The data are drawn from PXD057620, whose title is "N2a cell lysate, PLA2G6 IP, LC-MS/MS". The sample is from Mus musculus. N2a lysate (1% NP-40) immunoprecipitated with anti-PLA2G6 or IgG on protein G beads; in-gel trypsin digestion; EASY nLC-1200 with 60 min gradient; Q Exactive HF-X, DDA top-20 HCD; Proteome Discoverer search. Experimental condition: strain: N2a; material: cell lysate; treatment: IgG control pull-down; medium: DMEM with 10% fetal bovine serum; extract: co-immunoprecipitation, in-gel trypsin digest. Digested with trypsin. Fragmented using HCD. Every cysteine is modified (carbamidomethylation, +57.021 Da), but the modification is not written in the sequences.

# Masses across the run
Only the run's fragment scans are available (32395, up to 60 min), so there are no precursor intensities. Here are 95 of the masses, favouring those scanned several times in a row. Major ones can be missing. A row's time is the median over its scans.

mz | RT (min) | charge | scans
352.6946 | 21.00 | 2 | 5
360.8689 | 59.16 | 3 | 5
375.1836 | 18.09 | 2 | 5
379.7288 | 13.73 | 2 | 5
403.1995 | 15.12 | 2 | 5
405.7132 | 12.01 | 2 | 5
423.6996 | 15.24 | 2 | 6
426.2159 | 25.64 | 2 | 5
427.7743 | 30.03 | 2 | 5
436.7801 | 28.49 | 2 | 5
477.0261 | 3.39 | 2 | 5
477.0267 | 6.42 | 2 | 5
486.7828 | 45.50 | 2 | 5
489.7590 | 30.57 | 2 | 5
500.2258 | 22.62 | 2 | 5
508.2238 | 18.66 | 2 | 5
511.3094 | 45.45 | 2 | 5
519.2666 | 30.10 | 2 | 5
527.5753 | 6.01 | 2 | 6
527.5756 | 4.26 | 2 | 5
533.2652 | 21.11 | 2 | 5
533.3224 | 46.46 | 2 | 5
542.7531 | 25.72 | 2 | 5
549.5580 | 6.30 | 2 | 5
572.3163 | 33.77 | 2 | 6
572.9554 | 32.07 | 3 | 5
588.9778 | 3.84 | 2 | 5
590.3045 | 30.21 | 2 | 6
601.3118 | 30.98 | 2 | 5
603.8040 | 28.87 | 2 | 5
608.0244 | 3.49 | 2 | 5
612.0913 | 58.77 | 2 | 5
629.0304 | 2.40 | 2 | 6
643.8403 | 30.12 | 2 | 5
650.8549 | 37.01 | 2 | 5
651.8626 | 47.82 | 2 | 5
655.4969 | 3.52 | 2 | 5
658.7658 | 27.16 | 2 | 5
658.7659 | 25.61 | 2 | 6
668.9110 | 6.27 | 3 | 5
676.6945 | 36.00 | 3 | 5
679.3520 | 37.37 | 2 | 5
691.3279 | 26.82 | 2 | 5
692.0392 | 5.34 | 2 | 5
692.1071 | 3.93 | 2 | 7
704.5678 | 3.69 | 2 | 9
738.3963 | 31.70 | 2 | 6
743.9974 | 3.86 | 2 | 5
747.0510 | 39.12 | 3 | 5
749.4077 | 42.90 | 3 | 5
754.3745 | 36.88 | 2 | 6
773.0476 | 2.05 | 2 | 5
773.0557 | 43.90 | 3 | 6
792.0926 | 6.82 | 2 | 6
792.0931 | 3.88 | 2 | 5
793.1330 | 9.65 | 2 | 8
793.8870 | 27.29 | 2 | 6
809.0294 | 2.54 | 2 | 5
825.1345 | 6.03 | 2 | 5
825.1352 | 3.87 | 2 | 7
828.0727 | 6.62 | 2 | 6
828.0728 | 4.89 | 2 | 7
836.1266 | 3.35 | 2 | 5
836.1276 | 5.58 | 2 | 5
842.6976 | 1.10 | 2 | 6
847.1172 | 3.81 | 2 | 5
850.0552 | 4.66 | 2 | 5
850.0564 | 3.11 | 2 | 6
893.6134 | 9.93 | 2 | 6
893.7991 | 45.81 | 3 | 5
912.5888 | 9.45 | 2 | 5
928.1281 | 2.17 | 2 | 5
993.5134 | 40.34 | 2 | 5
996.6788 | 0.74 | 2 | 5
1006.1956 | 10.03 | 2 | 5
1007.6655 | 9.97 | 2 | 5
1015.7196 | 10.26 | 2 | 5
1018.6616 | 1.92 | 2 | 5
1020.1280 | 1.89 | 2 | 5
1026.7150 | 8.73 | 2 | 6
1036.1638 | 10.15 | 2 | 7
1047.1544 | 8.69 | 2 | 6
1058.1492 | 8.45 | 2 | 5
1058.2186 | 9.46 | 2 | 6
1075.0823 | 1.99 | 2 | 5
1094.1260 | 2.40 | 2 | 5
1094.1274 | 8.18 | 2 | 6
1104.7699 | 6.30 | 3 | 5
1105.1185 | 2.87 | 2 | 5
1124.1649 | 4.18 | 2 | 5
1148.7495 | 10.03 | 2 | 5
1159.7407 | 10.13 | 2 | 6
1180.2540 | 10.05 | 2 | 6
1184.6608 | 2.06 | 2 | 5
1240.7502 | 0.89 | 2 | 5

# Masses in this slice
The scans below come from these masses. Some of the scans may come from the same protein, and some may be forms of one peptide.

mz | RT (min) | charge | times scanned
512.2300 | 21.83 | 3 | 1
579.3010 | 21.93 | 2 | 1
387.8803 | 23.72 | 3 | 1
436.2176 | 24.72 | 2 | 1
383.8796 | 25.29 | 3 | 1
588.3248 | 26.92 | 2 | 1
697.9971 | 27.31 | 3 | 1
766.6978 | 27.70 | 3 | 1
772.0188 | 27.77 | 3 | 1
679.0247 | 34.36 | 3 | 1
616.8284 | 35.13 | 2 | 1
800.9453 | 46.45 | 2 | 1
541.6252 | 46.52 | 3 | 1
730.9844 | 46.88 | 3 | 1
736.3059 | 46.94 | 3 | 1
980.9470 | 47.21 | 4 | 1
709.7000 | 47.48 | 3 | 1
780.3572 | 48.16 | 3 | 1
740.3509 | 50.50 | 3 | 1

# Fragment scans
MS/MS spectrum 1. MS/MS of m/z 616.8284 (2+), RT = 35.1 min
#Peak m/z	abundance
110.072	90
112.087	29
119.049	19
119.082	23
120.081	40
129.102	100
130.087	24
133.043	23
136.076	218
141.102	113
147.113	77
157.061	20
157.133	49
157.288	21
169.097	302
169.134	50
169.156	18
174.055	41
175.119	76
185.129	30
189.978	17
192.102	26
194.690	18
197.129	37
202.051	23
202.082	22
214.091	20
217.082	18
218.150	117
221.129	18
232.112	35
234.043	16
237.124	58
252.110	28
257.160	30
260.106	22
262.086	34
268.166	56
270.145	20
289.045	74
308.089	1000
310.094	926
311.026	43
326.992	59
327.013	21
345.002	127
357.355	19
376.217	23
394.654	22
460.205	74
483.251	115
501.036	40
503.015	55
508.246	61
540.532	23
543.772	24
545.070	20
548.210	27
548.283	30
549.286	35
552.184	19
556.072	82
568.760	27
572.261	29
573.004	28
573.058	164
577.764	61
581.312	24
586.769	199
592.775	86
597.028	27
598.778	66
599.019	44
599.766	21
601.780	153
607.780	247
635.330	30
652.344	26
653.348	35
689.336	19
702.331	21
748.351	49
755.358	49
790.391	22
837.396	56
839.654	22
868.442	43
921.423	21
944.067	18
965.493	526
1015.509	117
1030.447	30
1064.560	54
Top candidate: APVPASELLDAK plus a sodium ion in place of a proton (+21.982 Da), site not determined
Probability correct: 90%
From: Plectin (Plec, Q9QXS1)
Assigned peaks: 129.102 is y1-H2O, 130.087 is y1-NH3, 141.102 is a2, 147.113 is y1, 169.097 is b2, 218.150 is y2, 268.166 is b3, 483.251 is y9²⁺, 581.312 is y11²⁺, 868.442 is y8, 965.493 is y9, 1015.509 is b10, 1064.560 is y10

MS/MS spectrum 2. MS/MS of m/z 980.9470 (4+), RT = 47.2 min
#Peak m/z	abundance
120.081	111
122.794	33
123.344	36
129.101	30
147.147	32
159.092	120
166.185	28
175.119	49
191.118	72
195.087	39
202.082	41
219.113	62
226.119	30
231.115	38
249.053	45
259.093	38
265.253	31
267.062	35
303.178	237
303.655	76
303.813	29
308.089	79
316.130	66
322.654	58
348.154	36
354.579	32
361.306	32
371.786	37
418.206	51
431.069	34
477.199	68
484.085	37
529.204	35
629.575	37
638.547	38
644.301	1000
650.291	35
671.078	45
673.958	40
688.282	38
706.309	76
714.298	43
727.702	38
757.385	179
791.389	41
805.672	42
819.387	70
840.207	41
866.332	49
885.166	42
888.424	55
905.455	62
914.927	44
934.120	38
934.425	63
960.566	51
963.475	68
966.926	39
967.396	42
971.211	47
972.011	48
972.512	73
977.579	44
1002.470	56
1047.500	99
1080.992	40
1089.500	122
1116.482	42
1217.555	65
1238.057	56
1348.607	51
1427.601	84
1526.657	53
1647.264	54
Top candidate: AFEETQIDIPGGGSHGGSSMSLWEVMQSNMIPEDQR
Probability correct: 90%
From: Plectin (Plec, Q9QXS1)
Assigned peaks: 120.081 is F immonium, 159.092 is W immonium, 175.119 is y1, 191.118 is a2, 195.087 is int. HG, 202.082 is int. SN, 219.113 is b2, 231.115 is int. VM, 259.093 is int. EE, 303.178 is y2, 316.130 is int. WE, 322.654 is y5²⁺, 348.154 is b3, 418.206 is y3, 477.199 is b4, 644.301 is y5, 706.309 is b6, 757.385 is y6, 791.389 is a7, 819.387 is b7, 888.424 is y7, 934.425 is b8, 1002.470 is y8, 1047.500 is b9, 1089.500 is y9, 1217.555 is y10, 1348.607 is y11

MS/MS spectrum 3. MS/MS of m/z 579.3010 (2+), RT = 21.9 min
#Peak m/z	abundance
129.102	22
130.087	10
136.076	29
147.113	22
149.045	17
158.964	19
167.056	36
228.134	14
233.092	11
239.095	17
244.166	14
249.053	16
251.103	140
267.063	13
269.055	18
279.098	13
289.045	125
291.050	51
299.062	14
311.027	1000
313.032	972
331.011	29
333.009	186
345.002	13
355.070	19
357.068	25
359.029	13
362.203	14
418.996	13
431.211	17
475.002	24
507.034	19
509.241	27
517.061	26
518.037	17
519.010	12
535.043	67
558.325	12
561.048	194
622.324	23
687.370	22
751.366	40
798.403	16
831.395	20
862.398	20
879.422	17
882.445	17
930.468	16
Top candidate: AGVVGPELHEK with a sodium ion in place of a proton (+21.982 Da) (unlocalised)
Probability correct: 40%
From: Plectin (Plec, Q9QXS1), if the peptide is right
Assigned peaks: 129.102 is y1-H2O, 130.087 is y1-NH3, 147.113 is y1, 228.134 is b3, 831.395 is y7, 882.445 is b9, 930.468 is y8

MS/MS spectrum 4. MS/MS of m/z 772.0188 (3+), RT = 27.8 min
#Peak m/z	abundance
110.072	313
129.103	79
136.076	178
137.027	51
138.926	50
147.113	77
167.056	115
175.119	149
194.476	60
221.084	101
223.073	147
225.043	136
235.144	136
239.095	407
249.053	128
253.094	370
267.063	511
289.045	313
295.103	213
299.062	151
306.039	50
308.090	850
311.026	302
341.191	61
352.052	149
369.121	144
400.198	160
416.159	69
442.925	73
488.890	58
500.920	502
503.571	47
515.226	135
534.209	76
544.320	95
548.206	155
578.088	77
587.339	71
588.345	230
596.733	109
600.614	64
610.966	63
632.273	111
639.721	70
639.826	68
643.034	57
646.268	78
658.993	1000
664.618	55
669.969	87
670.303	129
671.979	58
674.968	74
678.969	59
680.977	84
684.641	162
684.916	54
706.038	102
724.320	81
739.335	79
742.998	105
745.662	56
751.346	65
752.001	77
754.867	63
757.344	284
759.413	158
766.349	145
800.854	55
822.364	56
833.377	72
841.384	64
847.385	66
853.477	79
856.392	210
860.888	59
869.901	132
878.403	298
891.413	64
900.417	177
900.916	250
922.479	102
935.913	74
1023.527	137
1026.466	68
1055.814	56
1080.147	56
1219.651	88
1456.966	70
Top candidate: VYHDPSTQEPVTYSQLQQR and a calcium ion in place of two protons (+37.947 Da), position not fixed by the fragments
Probability correct: 90%
From: Plectin (Plec, Q9QXS1)
Assigned peaks: 110.072 is H immonium, 136.076 is Y immonium, 175.119 is y1, 235.144 is a2, 400.198 is b3, 515.226 is b4, 544.320 is y4, 548.206 is b9²⁺, 596.733 is b10²⁺, 646.268 is b11²⁺, 684.641 is y17³⁺, 759.413 is y6, 766.349 is precursor-NH3³⁺, 891.413 is y15-H2O²⁺, 900.417 is y15²⁺, 900.916 is y15²⁺ 13C, 922.479 is y7, 1023.527 is y8, 1026.466 is y17²⁺, 1219.651 is y10

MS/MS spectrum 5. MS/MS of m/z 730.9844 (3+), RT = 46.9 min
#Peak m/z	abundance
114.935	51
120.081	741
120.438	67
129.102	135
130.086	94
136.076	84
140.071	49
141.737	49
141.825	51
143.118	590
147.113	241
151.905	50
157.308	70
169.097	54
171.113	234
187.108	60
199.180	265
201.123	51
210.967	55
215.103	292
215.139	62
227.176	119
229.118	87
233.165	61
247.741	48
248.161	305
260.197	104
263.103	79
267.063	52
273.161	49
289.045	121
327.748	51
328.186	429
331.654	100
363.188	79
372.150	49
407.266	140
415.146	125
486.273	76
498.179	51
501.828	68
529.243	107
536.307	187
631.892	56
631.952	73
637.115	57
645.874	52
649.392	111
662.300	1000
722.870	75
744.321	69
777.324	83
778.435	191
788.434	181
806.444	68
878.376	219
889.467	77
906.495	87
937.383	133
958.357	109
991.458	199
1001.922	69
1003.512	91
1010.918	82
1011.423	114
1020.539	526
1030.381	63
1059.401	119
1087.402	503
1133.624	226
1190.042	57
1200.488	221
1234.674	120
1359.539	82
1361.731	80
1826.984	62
Top candidate: GLFDEEMNEILTDPSDDTK, carrying a sodium ion in place of a proton (+21.982 Da) at an undetermined site
Probability correct: 90%
From: Plectin (Plec, Q9QXS1)
Assigned peaks: 120.081 is F immonium, 129.102 is y1-H2O, 130.086 is y1-NH3, 143.118 is a2, 147.113 is y1, 171.113 is b2, 199.180 is int. IL-CO, 215.139 is int. LT, 227.176 is int. IL, 248.161 is y2, 331.654 is y6²⁺, 363.188 is y3, 415.146 is int. DPSD, 662.300 is y6, 777.324 is y7, 878.376 is y8, 937.383 is y16²⁺, 958.357 is b8, 991.458 is y9, 1001.922 is y17-H2O²⁺, 1010.918 is y17²⁺, 1011.423 is y17²⁺ 13C, 1059.401 is a9, 1087.402 is b9, 1200.488 is b10

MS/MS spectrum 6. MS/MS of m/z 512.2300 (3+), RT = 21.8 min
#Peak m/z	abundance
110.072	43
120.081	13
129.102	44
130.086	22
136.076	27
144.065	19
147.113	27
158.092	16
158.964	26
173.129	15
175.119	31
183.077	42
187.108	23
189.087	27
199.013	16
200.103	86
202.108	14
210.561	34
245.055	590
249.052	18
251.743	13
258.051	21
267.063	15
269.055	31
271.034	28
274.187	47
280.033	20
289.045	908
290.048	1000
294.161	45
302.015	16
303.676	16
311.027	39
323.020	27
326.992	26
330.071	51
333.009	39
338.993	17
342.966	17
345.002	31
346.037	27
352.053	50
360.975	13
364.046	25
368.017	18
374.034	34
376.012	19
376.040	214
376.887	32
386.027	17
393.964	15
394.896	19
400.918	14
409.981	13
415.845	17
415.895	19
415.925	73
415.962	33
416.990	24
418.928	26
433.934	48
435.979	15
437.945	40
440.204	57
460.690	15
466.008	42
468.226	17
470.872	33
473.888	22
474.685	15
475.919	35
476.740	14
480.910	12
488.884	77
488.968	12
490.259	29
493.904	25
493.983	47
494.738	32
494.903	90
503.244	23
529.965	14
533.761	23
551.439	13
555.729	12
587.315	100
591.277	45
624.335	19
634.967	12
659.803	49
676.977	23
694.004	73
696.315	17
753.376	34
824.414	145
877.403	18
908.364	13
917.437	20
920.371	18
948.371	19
Top candidate: DTHDQLSEPSEVR with a sodium ion in place of a proton (+21.982 Da) (unlocalised)
Probability correct: 40%
From: Plectin (Plec, Q9QXS1), if the peptide is right
Assigned peaks: 110.072 is H immonium, 158.092 is y1-NH3, 175.119 is y1, 189.087 is a2, 274.187 is y2, 294.161 is y5²⁺, 440.204 is y11³⁺, 473.888 is y12³⁺, 474.685 is b8²⁺, 490.259 is y4, 533.761 is y9²⁺, 587.315 is y5, 591.277 is y10²⁺, 659.803 is y11²⁺, 920.371 is a8, 948.371 is b8

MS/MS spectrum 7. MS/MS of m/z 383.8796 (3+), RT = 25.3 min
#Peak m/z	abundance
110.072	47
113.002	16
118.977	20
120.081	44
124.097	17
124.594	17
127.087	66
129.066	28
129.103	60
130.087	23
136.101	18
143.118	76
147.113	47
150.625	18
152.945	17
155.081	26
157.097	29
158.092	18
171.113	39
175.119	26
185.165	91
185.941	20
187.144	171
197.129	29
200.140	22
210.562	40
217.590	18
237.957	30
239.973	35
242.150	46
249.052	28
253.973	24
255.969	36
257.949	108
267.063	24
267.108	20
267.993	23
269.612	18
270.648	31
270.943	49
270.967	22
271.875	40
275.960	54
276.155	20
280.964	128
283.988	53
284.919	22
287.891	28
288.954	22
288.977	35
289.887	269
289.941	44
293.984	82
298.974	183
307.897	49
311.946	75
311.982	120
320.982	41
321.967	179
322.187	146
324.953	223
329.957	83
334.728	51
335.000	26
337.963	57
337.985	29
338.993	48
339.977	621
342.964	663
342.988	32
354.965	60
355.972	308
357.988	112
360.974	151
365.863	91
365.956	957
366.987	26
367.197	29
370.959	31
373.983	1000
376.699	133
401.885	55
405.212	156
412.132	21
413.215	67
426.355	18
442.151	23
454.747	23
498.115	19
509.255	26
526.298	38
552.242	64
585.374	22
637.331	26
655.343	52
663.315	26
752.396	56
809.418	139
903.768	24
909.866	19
Top candidate: AGLVGPELHEK
Probability correct: 90%
From: Plectin (Plec, Q9QXS1)
Assigned peaks: 110.072 is H immonium, 129.066 is b2, 129.103 is y1-H2O, 130.087 is y1-NH3, 147.113 is y1, 242.150 is b3, 276.155 is y2, 376.699 is y6²⁺, 405.212 is y7²⁺, 413.215 is y3, 454.747 is y8²⁺, 526.298 is y4, 637.331 is y5-H2O, 655.343 is y5, 752.396 is y6, 809.418 is y7

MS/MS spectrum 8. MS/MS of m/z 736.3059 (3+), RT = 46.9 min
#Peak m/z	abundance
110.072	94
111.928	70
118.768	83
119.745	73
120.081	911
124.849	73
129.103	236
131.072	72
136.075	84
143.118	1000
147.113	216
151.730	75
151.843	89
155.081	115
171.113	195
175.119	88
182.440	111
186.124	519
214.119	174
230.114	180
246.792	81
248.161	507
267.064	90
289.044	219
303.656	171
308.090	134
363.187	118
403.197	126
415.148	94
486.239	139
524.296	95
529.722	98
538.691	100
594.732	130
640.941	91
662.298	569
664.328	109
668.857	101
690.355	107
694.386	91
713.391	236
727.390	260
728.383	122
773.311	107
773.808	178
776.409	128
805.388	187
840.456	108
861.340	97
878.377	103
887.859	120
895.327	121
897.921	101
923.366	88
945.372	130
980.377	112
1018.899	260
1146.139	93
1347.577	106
Top candidate: GLFDEEMNEILTDPSDDTK and a calcium ion in place of two protons (+37.947 Da), position not fixed by the fragments
Probability correct: 40%
From: Plectin (Plec, Q9QXS1), if the peptide is right
Assigned peaks: 120.081 is F immonium, 129.103 is y1-H2O, 143.118 is a2, 147.113 is y1, 171.113 is b2, 248.161 is y2, 363.187 is y3, 415.148 is int. DPSD, 662.298 is y6, 861.340 is y8-NH3, 878.377 is y8, 887.859 is y15²⁺, 945.372 is y16²⁺, 1018.899 is y17²⁺

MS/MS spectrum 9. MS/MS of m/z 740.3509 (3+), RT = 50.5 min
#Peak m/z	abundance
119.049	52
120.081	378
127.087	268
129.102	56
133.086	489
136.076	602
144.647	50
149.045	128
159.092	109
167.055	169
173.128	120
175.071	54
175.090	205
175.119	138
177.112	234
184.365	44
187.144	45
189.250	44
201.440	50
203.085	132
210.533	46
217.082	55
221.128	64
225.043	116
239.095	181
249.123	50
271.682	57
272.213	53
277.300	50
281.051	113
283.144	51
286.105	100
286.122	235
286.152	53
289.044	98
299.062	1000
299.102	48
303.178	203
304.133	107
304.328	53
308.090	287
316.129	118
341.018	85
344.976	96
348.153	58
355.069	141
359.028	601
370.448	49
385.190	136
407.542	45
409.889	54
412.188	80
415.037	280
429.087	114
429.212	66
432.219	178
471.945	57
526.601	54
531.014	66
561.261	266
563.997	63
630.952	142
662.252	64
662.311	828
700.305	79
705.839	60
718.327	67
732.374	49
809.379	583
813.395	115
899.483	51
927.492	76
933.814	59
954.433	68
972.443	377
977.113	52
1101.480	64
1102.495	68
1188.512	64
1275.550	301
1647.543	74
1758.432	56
Top candidate: AMTVWELISSEYFTEEQR
Probability correct: 99%
From: Plectin (Plec, Q9QXS1)
Assigned peaks: 120.081 is F immonium, 136.076 is Y immonium, 159.092 is W immonium, 175.071 is int. SS, 175.090 is a2, 175.119 is y1, 203.085 is b2, 217.082 is int. SE, 221.128 is int. FT-CO, 249.123 is int. FT, 286.122 is b3-H2O, 286.152 is y2-NH3, 303.178 is y2, 304.133 is b3, 316.129 is int. WE, 385.190 is b4-H2O, 412.188 is int. YFT, 429.212 is int. WEL, 432.219 is y3, 561.261 is y4, 662.311 is y5, 718.327 is b6, 809.379 is y6, 813.395 is b7-H2O, 954.433 is y7-H2O, 972.443 is y7, 1101.480 is y8, 1188.512 is y9, 1275.550 is y10

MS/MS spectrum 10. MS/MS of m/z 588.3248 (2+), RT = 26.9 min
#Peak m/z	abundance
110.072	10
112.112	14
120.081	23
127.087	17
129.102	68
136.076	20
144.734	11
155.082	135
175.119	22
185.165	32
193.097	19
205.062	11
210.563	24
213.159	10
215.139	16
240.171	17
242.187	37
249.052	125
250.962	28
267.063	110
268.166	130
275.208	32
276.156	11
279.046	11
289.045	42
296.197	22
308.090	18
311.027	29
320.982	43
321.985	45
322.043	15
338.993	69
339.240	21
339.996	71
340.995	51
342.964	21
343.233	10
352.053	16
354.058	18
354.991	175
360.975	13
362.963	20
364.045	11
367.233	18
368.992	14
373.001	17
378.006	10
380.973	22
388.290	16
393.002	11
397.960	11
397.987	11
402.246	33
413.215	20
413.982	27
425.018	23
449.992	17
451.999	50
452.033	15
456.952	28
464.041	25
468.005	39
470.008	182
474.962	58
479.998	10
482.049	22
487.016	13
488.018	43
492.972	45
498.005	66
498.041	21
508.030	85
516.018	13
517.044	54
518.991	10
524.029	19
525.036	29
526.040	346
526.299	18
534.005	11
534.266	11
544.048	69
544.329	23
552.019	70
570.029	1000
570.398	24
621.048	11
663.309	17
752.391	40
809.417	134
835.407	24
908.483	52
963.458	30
Top candidate: [Delta:H(2)C(2)]-AGLVGPELHEK
Probability correct: 35%
From: Plectin (Plec, Q9QXS1), if the peptide is right
Assigned peaks: 110.072 is H immonium, 127.087 is a2, 129.102 is y1-H2O, 155.082 is b2, 240.171 is a3, 268.166 is b3, 276.156 is y2, 339.240 is a4, 367.233 is b4, 413.215 is y3, 526.299 is y4, 752.391 is y6, 809.417 is y7, 908.483 is y8

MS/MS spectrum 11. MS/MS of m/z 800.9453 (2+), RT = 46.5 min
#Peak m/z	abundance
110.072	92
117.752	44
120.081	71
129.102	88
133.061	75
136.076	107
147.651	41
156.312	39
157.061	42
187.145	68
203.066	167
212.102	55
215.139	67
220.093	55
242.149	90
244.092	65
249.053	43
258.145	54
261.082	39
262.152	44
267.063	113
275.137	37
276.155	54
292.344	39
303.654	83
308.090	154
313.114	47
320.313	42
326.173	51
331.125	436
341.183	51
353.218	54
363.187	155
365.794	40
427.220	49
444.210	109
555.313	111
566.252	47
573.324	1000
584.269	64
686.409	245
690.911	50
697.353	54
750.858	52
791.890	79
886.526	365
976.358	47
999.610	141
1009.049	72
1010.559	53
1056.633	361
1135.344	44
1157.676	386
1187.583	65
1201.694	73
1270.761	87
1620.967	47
Top candidate: SDQLTGLSLLPLSEK
Probability correct: 99%
From: Plectin (Plec, Q9QXS1)
Assigned peaks: 129.102 is y1-H2O, 187.145 is int. LT-CO, 203.066 is b2, 215.139 is int. LT, 242.149 is int. QL, 244.092 is int. DQ, 258.145 is y2-H2O, 276.155 is y2, 313.114 is b3-H2O, 331.125 is b3, 363.187 is y3, 427.220 is int. PLSE, 444.210 is b4, 555.313 is y5-H2O, 573.324 is y5, 584.269 is b6-H2O, 686.409 is y6, 690.911 is y13-H2O²⁺, 697.353 is b7-H2O, 886.526 is y8, 999.610 is y9, 1010.559 is b10-H2O, 1056.633 is y10, 1157.676 is y11, 1270.761 is y12

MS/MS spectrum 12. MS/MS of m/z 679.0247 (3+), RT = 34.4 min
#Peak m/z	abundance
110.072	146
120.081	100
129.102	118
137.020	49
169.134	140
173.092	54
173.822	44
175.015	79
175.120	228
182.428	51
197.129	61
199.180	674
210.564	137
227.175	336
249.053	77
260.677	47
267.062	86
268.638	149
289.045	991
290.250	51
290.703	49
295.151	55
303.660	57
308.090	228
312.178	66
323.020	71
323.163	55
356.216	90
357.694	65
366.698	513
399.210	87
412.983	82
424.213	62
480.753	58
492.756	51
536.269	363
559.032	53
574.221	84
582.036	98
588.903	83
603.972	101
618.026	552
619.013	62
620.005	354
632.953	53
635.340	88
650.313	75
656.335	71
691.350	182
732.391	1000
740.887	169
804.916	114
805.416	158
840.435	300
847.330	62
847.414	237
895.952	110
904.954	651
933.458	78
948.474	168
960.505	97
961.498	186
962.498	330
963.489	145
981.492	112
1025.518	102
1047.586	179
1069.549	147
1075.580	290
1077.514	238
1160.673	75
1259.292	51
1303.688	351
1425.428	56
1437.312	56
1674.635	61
Top candidate: unassigned

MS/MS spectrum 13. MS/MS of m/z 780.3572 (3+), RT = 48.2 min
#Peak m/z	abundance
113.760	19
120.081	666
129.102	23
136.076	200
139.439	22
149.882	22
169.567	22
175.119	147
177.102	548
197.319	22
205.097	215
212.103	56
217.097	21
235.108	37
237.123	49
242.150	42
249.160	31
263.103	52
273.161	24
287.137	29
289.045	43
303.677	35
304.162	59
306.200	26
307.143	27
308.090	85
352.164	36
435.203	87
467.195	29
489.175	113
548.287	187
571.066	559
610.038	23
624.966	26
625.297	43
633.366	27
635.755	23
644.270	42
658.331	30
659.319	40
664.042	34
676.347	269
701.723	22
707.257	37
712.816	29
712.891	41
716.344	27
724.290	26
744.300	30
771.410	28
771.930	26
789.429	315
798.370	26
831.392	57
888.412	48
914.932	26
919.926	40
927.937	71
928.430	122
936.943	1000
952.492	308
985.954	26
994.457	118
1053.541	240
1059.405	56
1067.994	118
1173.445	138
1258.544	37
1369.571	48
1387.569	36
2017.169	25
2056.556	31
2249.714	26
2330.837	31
Top candidate: GFFDPNTEENLTYLQLMER with a sodium ion in place of a proton (+21.982 Da) (unlocalised)
Probability correct: 90%
From: Plectin (Plec, Q9QXS1)
Assigned peaks: 120.081 is F immonium, 136.076 is Y immonium, 175.119 is y1, 177.102 is a2, 205.097 is b2, 212.103 is int. PN, 235.108 is int. FD-CO, 242.150 is int. LQ, 263.103 is int. FD, 287.137 is y2-NH3, 304.162 is y2, 352.164 is b3, 435.203 is y3, 467.195 is b4, 548.287 is y4, 658.331 is y5-H2O, 659.319 is y5-NH3, 676.347 is y5, 707.257 is int. PNTEE[Cation:Na]N, 716.344 is y11²⁺, 789.429 is y6, 831.392 is y13²⁺, 888.412 is y14²⁺, 927.937 is y15-H2O²⁺, 928.430 is y15-NH3²⁺, 936.943 is y15²⁺, 952.492 is y7, 994.457 is y16²⁺, 1053.541 is y8, 1059.405 is b9, 1067.994 is y17²⁺, 1173.445 is b10, 1369.571 is b12-H2O, 1387.569 is b12

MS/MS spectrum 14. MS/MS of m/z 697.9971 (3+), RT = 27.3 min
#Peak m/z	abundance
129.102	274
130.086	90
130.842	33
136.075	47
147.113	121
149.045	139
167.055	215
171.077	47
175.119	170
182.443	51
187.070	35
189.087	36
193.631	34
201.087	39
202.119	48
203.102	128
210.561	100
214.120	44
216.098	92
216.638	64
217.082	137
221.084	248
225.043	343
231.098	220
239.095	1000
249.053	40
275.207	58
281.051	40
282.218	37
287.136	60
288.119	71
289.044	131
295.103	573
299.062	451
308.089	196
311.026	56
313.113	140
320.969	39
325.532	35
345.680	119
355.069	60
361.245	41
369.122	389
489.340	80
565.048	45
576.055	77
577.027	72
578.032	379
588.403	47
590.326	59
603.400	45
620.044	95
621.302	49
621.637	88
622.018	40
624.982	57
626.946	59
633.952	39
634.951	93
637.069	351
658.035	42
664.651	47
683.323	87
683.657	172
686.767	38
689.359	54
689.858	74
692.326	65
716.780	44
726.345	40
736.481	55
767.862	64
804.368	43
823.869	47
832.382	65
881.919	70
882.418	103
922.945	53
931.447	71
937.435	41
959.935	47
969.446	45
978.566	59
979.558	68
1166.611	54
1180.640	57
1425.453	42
Top candidate: TEVVETTQVYTEEETRR plus a sodium ion in place of a proton (+21.982 Da), site not determined
Probability correct: 40%
From: Plectin (Plec, Q9QXS1), if the peptide is right
Assigned peaks: 136.075 is Y immonium, 175.119 is y1, 203.102 is a2, 216.638 is y3²⁺, 231.098 is b2, 345.680 is y5²⁺, 621.302 is y15³⁺, 621.637 is y15³⁺ 13C, 692.326 is precursor-NH3³⁺, 767.862 is y12²⁺, 823.869 is y13-NH3²⁺, 832.382 is y13²⁺, 881.919 is y14²⁺, 882.418 is y14²⁺ 13C, 922.945 is y15-NH3²⁺, 931.447 is y15²⁺

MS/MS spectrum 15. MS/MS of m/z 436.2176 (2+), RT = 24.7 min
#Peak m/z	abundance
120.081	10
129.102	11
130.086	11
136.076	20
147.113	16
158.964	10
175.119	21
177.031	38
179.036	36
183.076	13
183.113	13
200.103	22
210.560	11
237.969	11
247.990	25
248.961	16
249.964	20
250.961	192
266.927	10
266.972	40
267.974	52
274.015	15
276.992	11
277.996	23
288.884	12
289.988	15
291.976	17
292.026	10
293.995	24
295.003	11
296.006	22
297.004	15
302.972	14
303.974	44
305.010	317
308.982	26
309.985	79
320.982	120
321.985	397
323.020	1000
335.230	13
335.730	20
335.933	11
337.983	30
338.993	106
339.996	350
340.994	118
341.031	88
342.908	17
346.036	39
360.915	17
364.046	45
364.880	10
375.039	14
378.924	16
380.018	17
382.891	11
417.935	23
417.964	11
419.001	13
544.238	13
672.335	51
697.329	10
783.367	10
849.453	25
Top candidate: no reliable match

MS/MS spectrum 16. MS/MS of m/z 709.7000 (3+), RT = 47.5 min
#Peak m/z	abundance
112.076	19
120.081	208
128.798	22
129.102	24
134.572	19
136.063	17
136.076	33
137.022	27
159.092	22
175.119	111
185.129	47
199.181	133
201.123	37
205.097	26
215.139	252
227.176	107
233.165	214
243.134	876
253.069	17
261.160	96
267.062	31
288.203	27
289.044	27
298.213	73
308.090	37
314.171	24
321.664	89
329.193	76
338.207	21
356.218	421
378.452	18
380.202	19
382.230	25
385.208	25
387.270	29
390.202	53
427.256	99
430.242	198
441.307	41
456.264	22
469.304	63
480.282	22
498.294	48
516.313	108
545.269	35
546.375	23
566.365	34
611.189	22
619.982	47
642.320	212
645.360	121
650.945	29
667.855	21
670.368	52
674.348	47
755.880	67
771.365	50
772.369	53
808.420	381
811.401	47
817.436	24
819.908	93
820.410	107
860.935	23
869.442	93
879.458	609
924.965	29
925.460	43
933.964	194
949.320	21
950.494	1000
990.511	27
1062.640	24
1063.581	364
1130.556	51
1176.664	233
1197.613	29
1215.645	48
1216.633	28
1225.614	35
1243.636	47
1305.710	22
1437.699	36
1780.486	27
Top candidate: not identified

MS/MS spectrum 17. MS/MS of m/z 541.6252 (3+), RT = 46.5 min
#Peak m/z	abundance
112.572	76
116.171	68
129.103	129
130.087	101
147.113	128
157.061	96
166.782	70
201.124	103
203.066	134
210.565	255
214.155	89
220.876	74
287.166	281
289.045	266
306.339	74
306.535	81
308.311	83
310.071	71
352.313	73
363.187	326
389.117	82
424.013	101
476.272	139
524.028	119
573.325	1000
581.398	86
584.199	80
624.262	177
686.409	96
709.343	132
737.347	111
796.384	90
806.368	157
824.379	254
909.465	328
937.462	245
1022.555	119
Compared with scan 11, this peptide measures about 21.98 Da heavier. Recurring here: that scan's y3, y5 and y6.
Top candidate: SDQLTGLSLLPLSEK, carrying a sodium ion in place of a proton (+21.982 Da) at an undetermined site
Probability correct: 90%
From: Plectin (Plec, Q9QXS1)
Assigned peaks: 129.103 is y1-H2O, 130.087 is y1-NH3, 147.113 is y1, 201.124 is int. LS, 287.166 is y5²⁺, 363.187 is y3, 476.272 is y4, 573.325 is y5, 624.262 is b6, 686.409 is y6, 737.347 is b7, 796.384 is a8, 806.368 is b8-H2O, 824.379 is b8, 909.465 is a9, 937.462 is b9

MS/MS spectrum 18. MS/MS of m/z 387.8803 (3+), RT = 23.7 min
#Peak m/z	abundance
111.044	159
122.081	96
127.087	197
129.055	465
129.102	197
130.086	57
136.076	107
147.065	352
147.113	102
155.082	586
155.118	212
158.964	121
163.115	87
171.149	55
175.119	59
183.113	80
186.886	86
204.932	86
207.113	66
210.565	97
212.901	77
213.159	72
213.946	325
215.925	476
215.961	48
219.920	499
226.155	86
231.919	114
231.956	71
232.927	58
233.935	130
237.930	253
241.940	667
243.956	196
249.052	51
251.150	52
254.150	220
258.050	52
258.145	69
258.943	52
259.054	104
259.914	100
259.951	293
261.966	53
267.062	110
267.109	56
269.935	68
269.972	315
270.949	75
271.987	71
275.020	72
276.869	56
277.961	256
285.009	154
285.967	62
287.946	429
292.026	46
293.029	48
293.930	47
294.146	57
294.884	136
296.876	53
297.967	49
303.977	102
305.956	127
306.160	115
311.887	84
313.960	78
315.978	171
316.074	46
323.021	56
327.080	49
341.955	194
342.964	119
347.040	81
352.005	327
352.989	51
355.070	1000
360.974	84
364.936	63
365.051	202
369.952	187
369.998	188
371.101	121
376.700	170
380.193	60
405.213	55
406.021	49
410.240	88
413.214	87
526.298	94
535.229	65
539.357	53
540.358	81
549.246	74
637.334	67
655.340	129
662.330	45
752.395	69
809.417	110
Top candidate: [Delta:H(2)C(2)]-AGVVGPELHEK
Probability correct: 80%
From: Plectin (Plec, Q9QXS1), if the peptide is right
Assigned peaks: 127.087 is a2, 129.102 is y1-H2O, 130.086 is y1-NH3, 147.113 is y1, 155.082 is b2, 207.113 is y3²⁺, 226.155 is a3, 254.150 is b3, 258.145 is y2-H2O, 376.700 is y6²⁺, 405.213 is y7²⁺, 410.240 is b5, 413.214 is y3, 526.298 is y4, 637.334 is y5-H2O, 655.340 is y5, 752.395 is y6, 809.417 is y7

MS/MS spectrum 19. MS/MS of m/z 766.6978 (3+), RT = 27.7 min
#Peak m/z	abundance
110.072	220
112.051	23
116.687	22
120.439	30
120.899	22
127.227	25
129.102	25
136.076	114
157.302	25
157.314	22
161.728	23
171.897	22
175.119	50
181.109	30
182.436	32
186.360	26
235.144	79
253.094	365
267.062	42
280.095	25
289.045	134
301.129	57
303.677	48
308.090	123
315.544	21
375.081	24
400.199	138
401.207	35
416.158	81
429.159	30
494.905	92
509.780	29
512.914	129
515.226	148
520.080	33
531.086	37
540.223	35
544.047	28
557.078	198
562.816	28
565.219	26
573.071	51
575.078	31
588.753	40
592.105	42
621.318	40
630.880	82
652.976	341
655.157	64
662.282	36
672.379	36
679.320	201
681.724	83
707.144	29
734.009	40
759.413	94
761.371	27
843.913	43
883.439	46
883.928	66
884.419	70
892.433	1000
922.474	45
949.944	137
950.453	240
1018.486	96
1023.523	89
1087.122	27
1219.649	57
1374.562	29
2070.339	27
Compared with scan 4, this peptide measures about 15.96 Da lighter. Shared peaks include that scan's b3, b4, y1, y6, y7, y8 and y10. Moved by the same mass, divided by the ion's charge: that scan's b9²⁺ to 540.223, b10²⁺ to 588.753, y15²⁺ to 892.433, y17²⁺ to 1018.486, y17³⁺ to 679.320.
Top candidate: VYHDPSTQEPVTYSQLQQR plus a sodium ion in place of a proton (+21.982 Da), site not determined
Probability correct: 90%
From: Plectin (Plec, Q9QXS1)
Assigned peaks: 110.072 is H immonium, 136.076 is Y immonium, 175.119 is y1, 235.144 is a2, 253.094 is int. HD, 301.129 is int. YH, 400.199 is b3, 416.158 is int. YHD, 515.226 is b4, 540.223 is b9²⁺, 588.753 is b10²⁺, 672.379 is y5, 679.320 is y17³⁺, 759.413 is y6, 843.913 is y14²⁺, 883.439 is y15-H2O²⁺, 883.928 is y15-NH3²⁺, 892.433 is y15²⁺, 922.474 is y7, 949.944 is y16²⁺, 950.453 is y16²⁺ 13C, 1018.486 is y17²⁺, 1023.523 is y8, 1219.649 is y10

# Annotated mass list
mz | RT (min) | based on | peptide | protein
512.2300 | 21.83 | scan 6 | DTHDQLSEPSEVR + a sodium ion in place of a proton (+21.982 Da) (site open) (only a guess) | Plec, if the peptide is right
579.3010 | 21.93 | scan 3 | AGVVGPELHEK with a sodium ion in place of a proton (+21.982 Da) (unlocalised) (only a guess) | Plec, if the peptide is right
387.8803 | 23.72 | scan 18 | [Delta:H(2)C(2)]-AGVVGPELHEK (uncertain) | Plec, if the peptide is right
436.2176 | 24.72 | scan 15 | unassigned | -
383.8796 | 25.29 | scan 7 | AGLVGPELHEK | Plec
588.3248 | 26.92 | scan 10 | [Delta:H(2)C(2)]-AGLVGPELHEK (only a guess) | Plec, if the peptide is right
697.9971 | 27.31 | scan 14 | TEVVETTQVYTEEETRR and a sodium ion in place of a proton (+21.982 Da), position not fixed by the fragments (only a guess) | Plec, if the peptide is right
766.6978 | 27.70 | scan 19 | VYHDPSTQEPVTYSQLQQR plus a sodium ion in place of a proton (+21.982 Da), site not determined | Plec
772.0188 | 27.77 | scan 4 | VYHDPSTQEPVTYSQLQQR and a calcium ion in place of two protons (+37.947 Da), position not fixed by the fragments | Plec
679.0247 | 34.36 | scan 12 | unassigned | -
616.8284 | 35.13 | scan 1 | APVPASELLDAK with a sodium ion in place of a proton (+21.982 Da); the site is not settled | Plec
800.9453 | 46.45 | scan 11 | SDQLTGLSLLPLSEK | Plec
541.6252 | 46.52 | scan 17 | SDQLTGLSLLPLSEK with a sodium ion in place of a proton (+21.982 Da); the site is not settled | Plec
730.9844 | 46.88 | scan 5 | GLFDEEMNEILTDPSDDTK with a sodium ion in place of a proton (+21.982 Da); the site is not settled | Plec
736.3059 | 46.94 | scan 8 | GLFDEEMNEILTDPSDDTK with a calcium ion in place of two protons (+37.947 Da); the site is not settled (only a guess) | Plec, if the peptide is right
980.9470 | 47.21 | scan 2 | AFEETQIDIPGGGSHGGSSMSLWEVMQSNMIPEDQR | Plec
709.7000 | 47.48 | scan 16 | unassigned | -
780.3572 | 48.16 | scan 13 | GFFDPNTEENLTYLQLMER and a sodium ion in place of a proton (+21.982 Da), position not fixed by the fragments | Plec
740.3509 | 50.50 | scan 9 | AMTVWELISSEYFTEEQR | Plec

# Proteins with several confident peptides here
- Scans 1, 2, 4, 5, 7, 9, 11, 13, 17 and 19: 8 peptides of Plectin (Plec, Q9QXS1). These scans cover residues 3228-3238, 3324-3342, 3345-3359, 3394-3411, 3454-3465, 3710-3745 and 4214-4251 of its 4691 residues. Scans 3, 6, 8, 10, 14 and 18 may belong here too.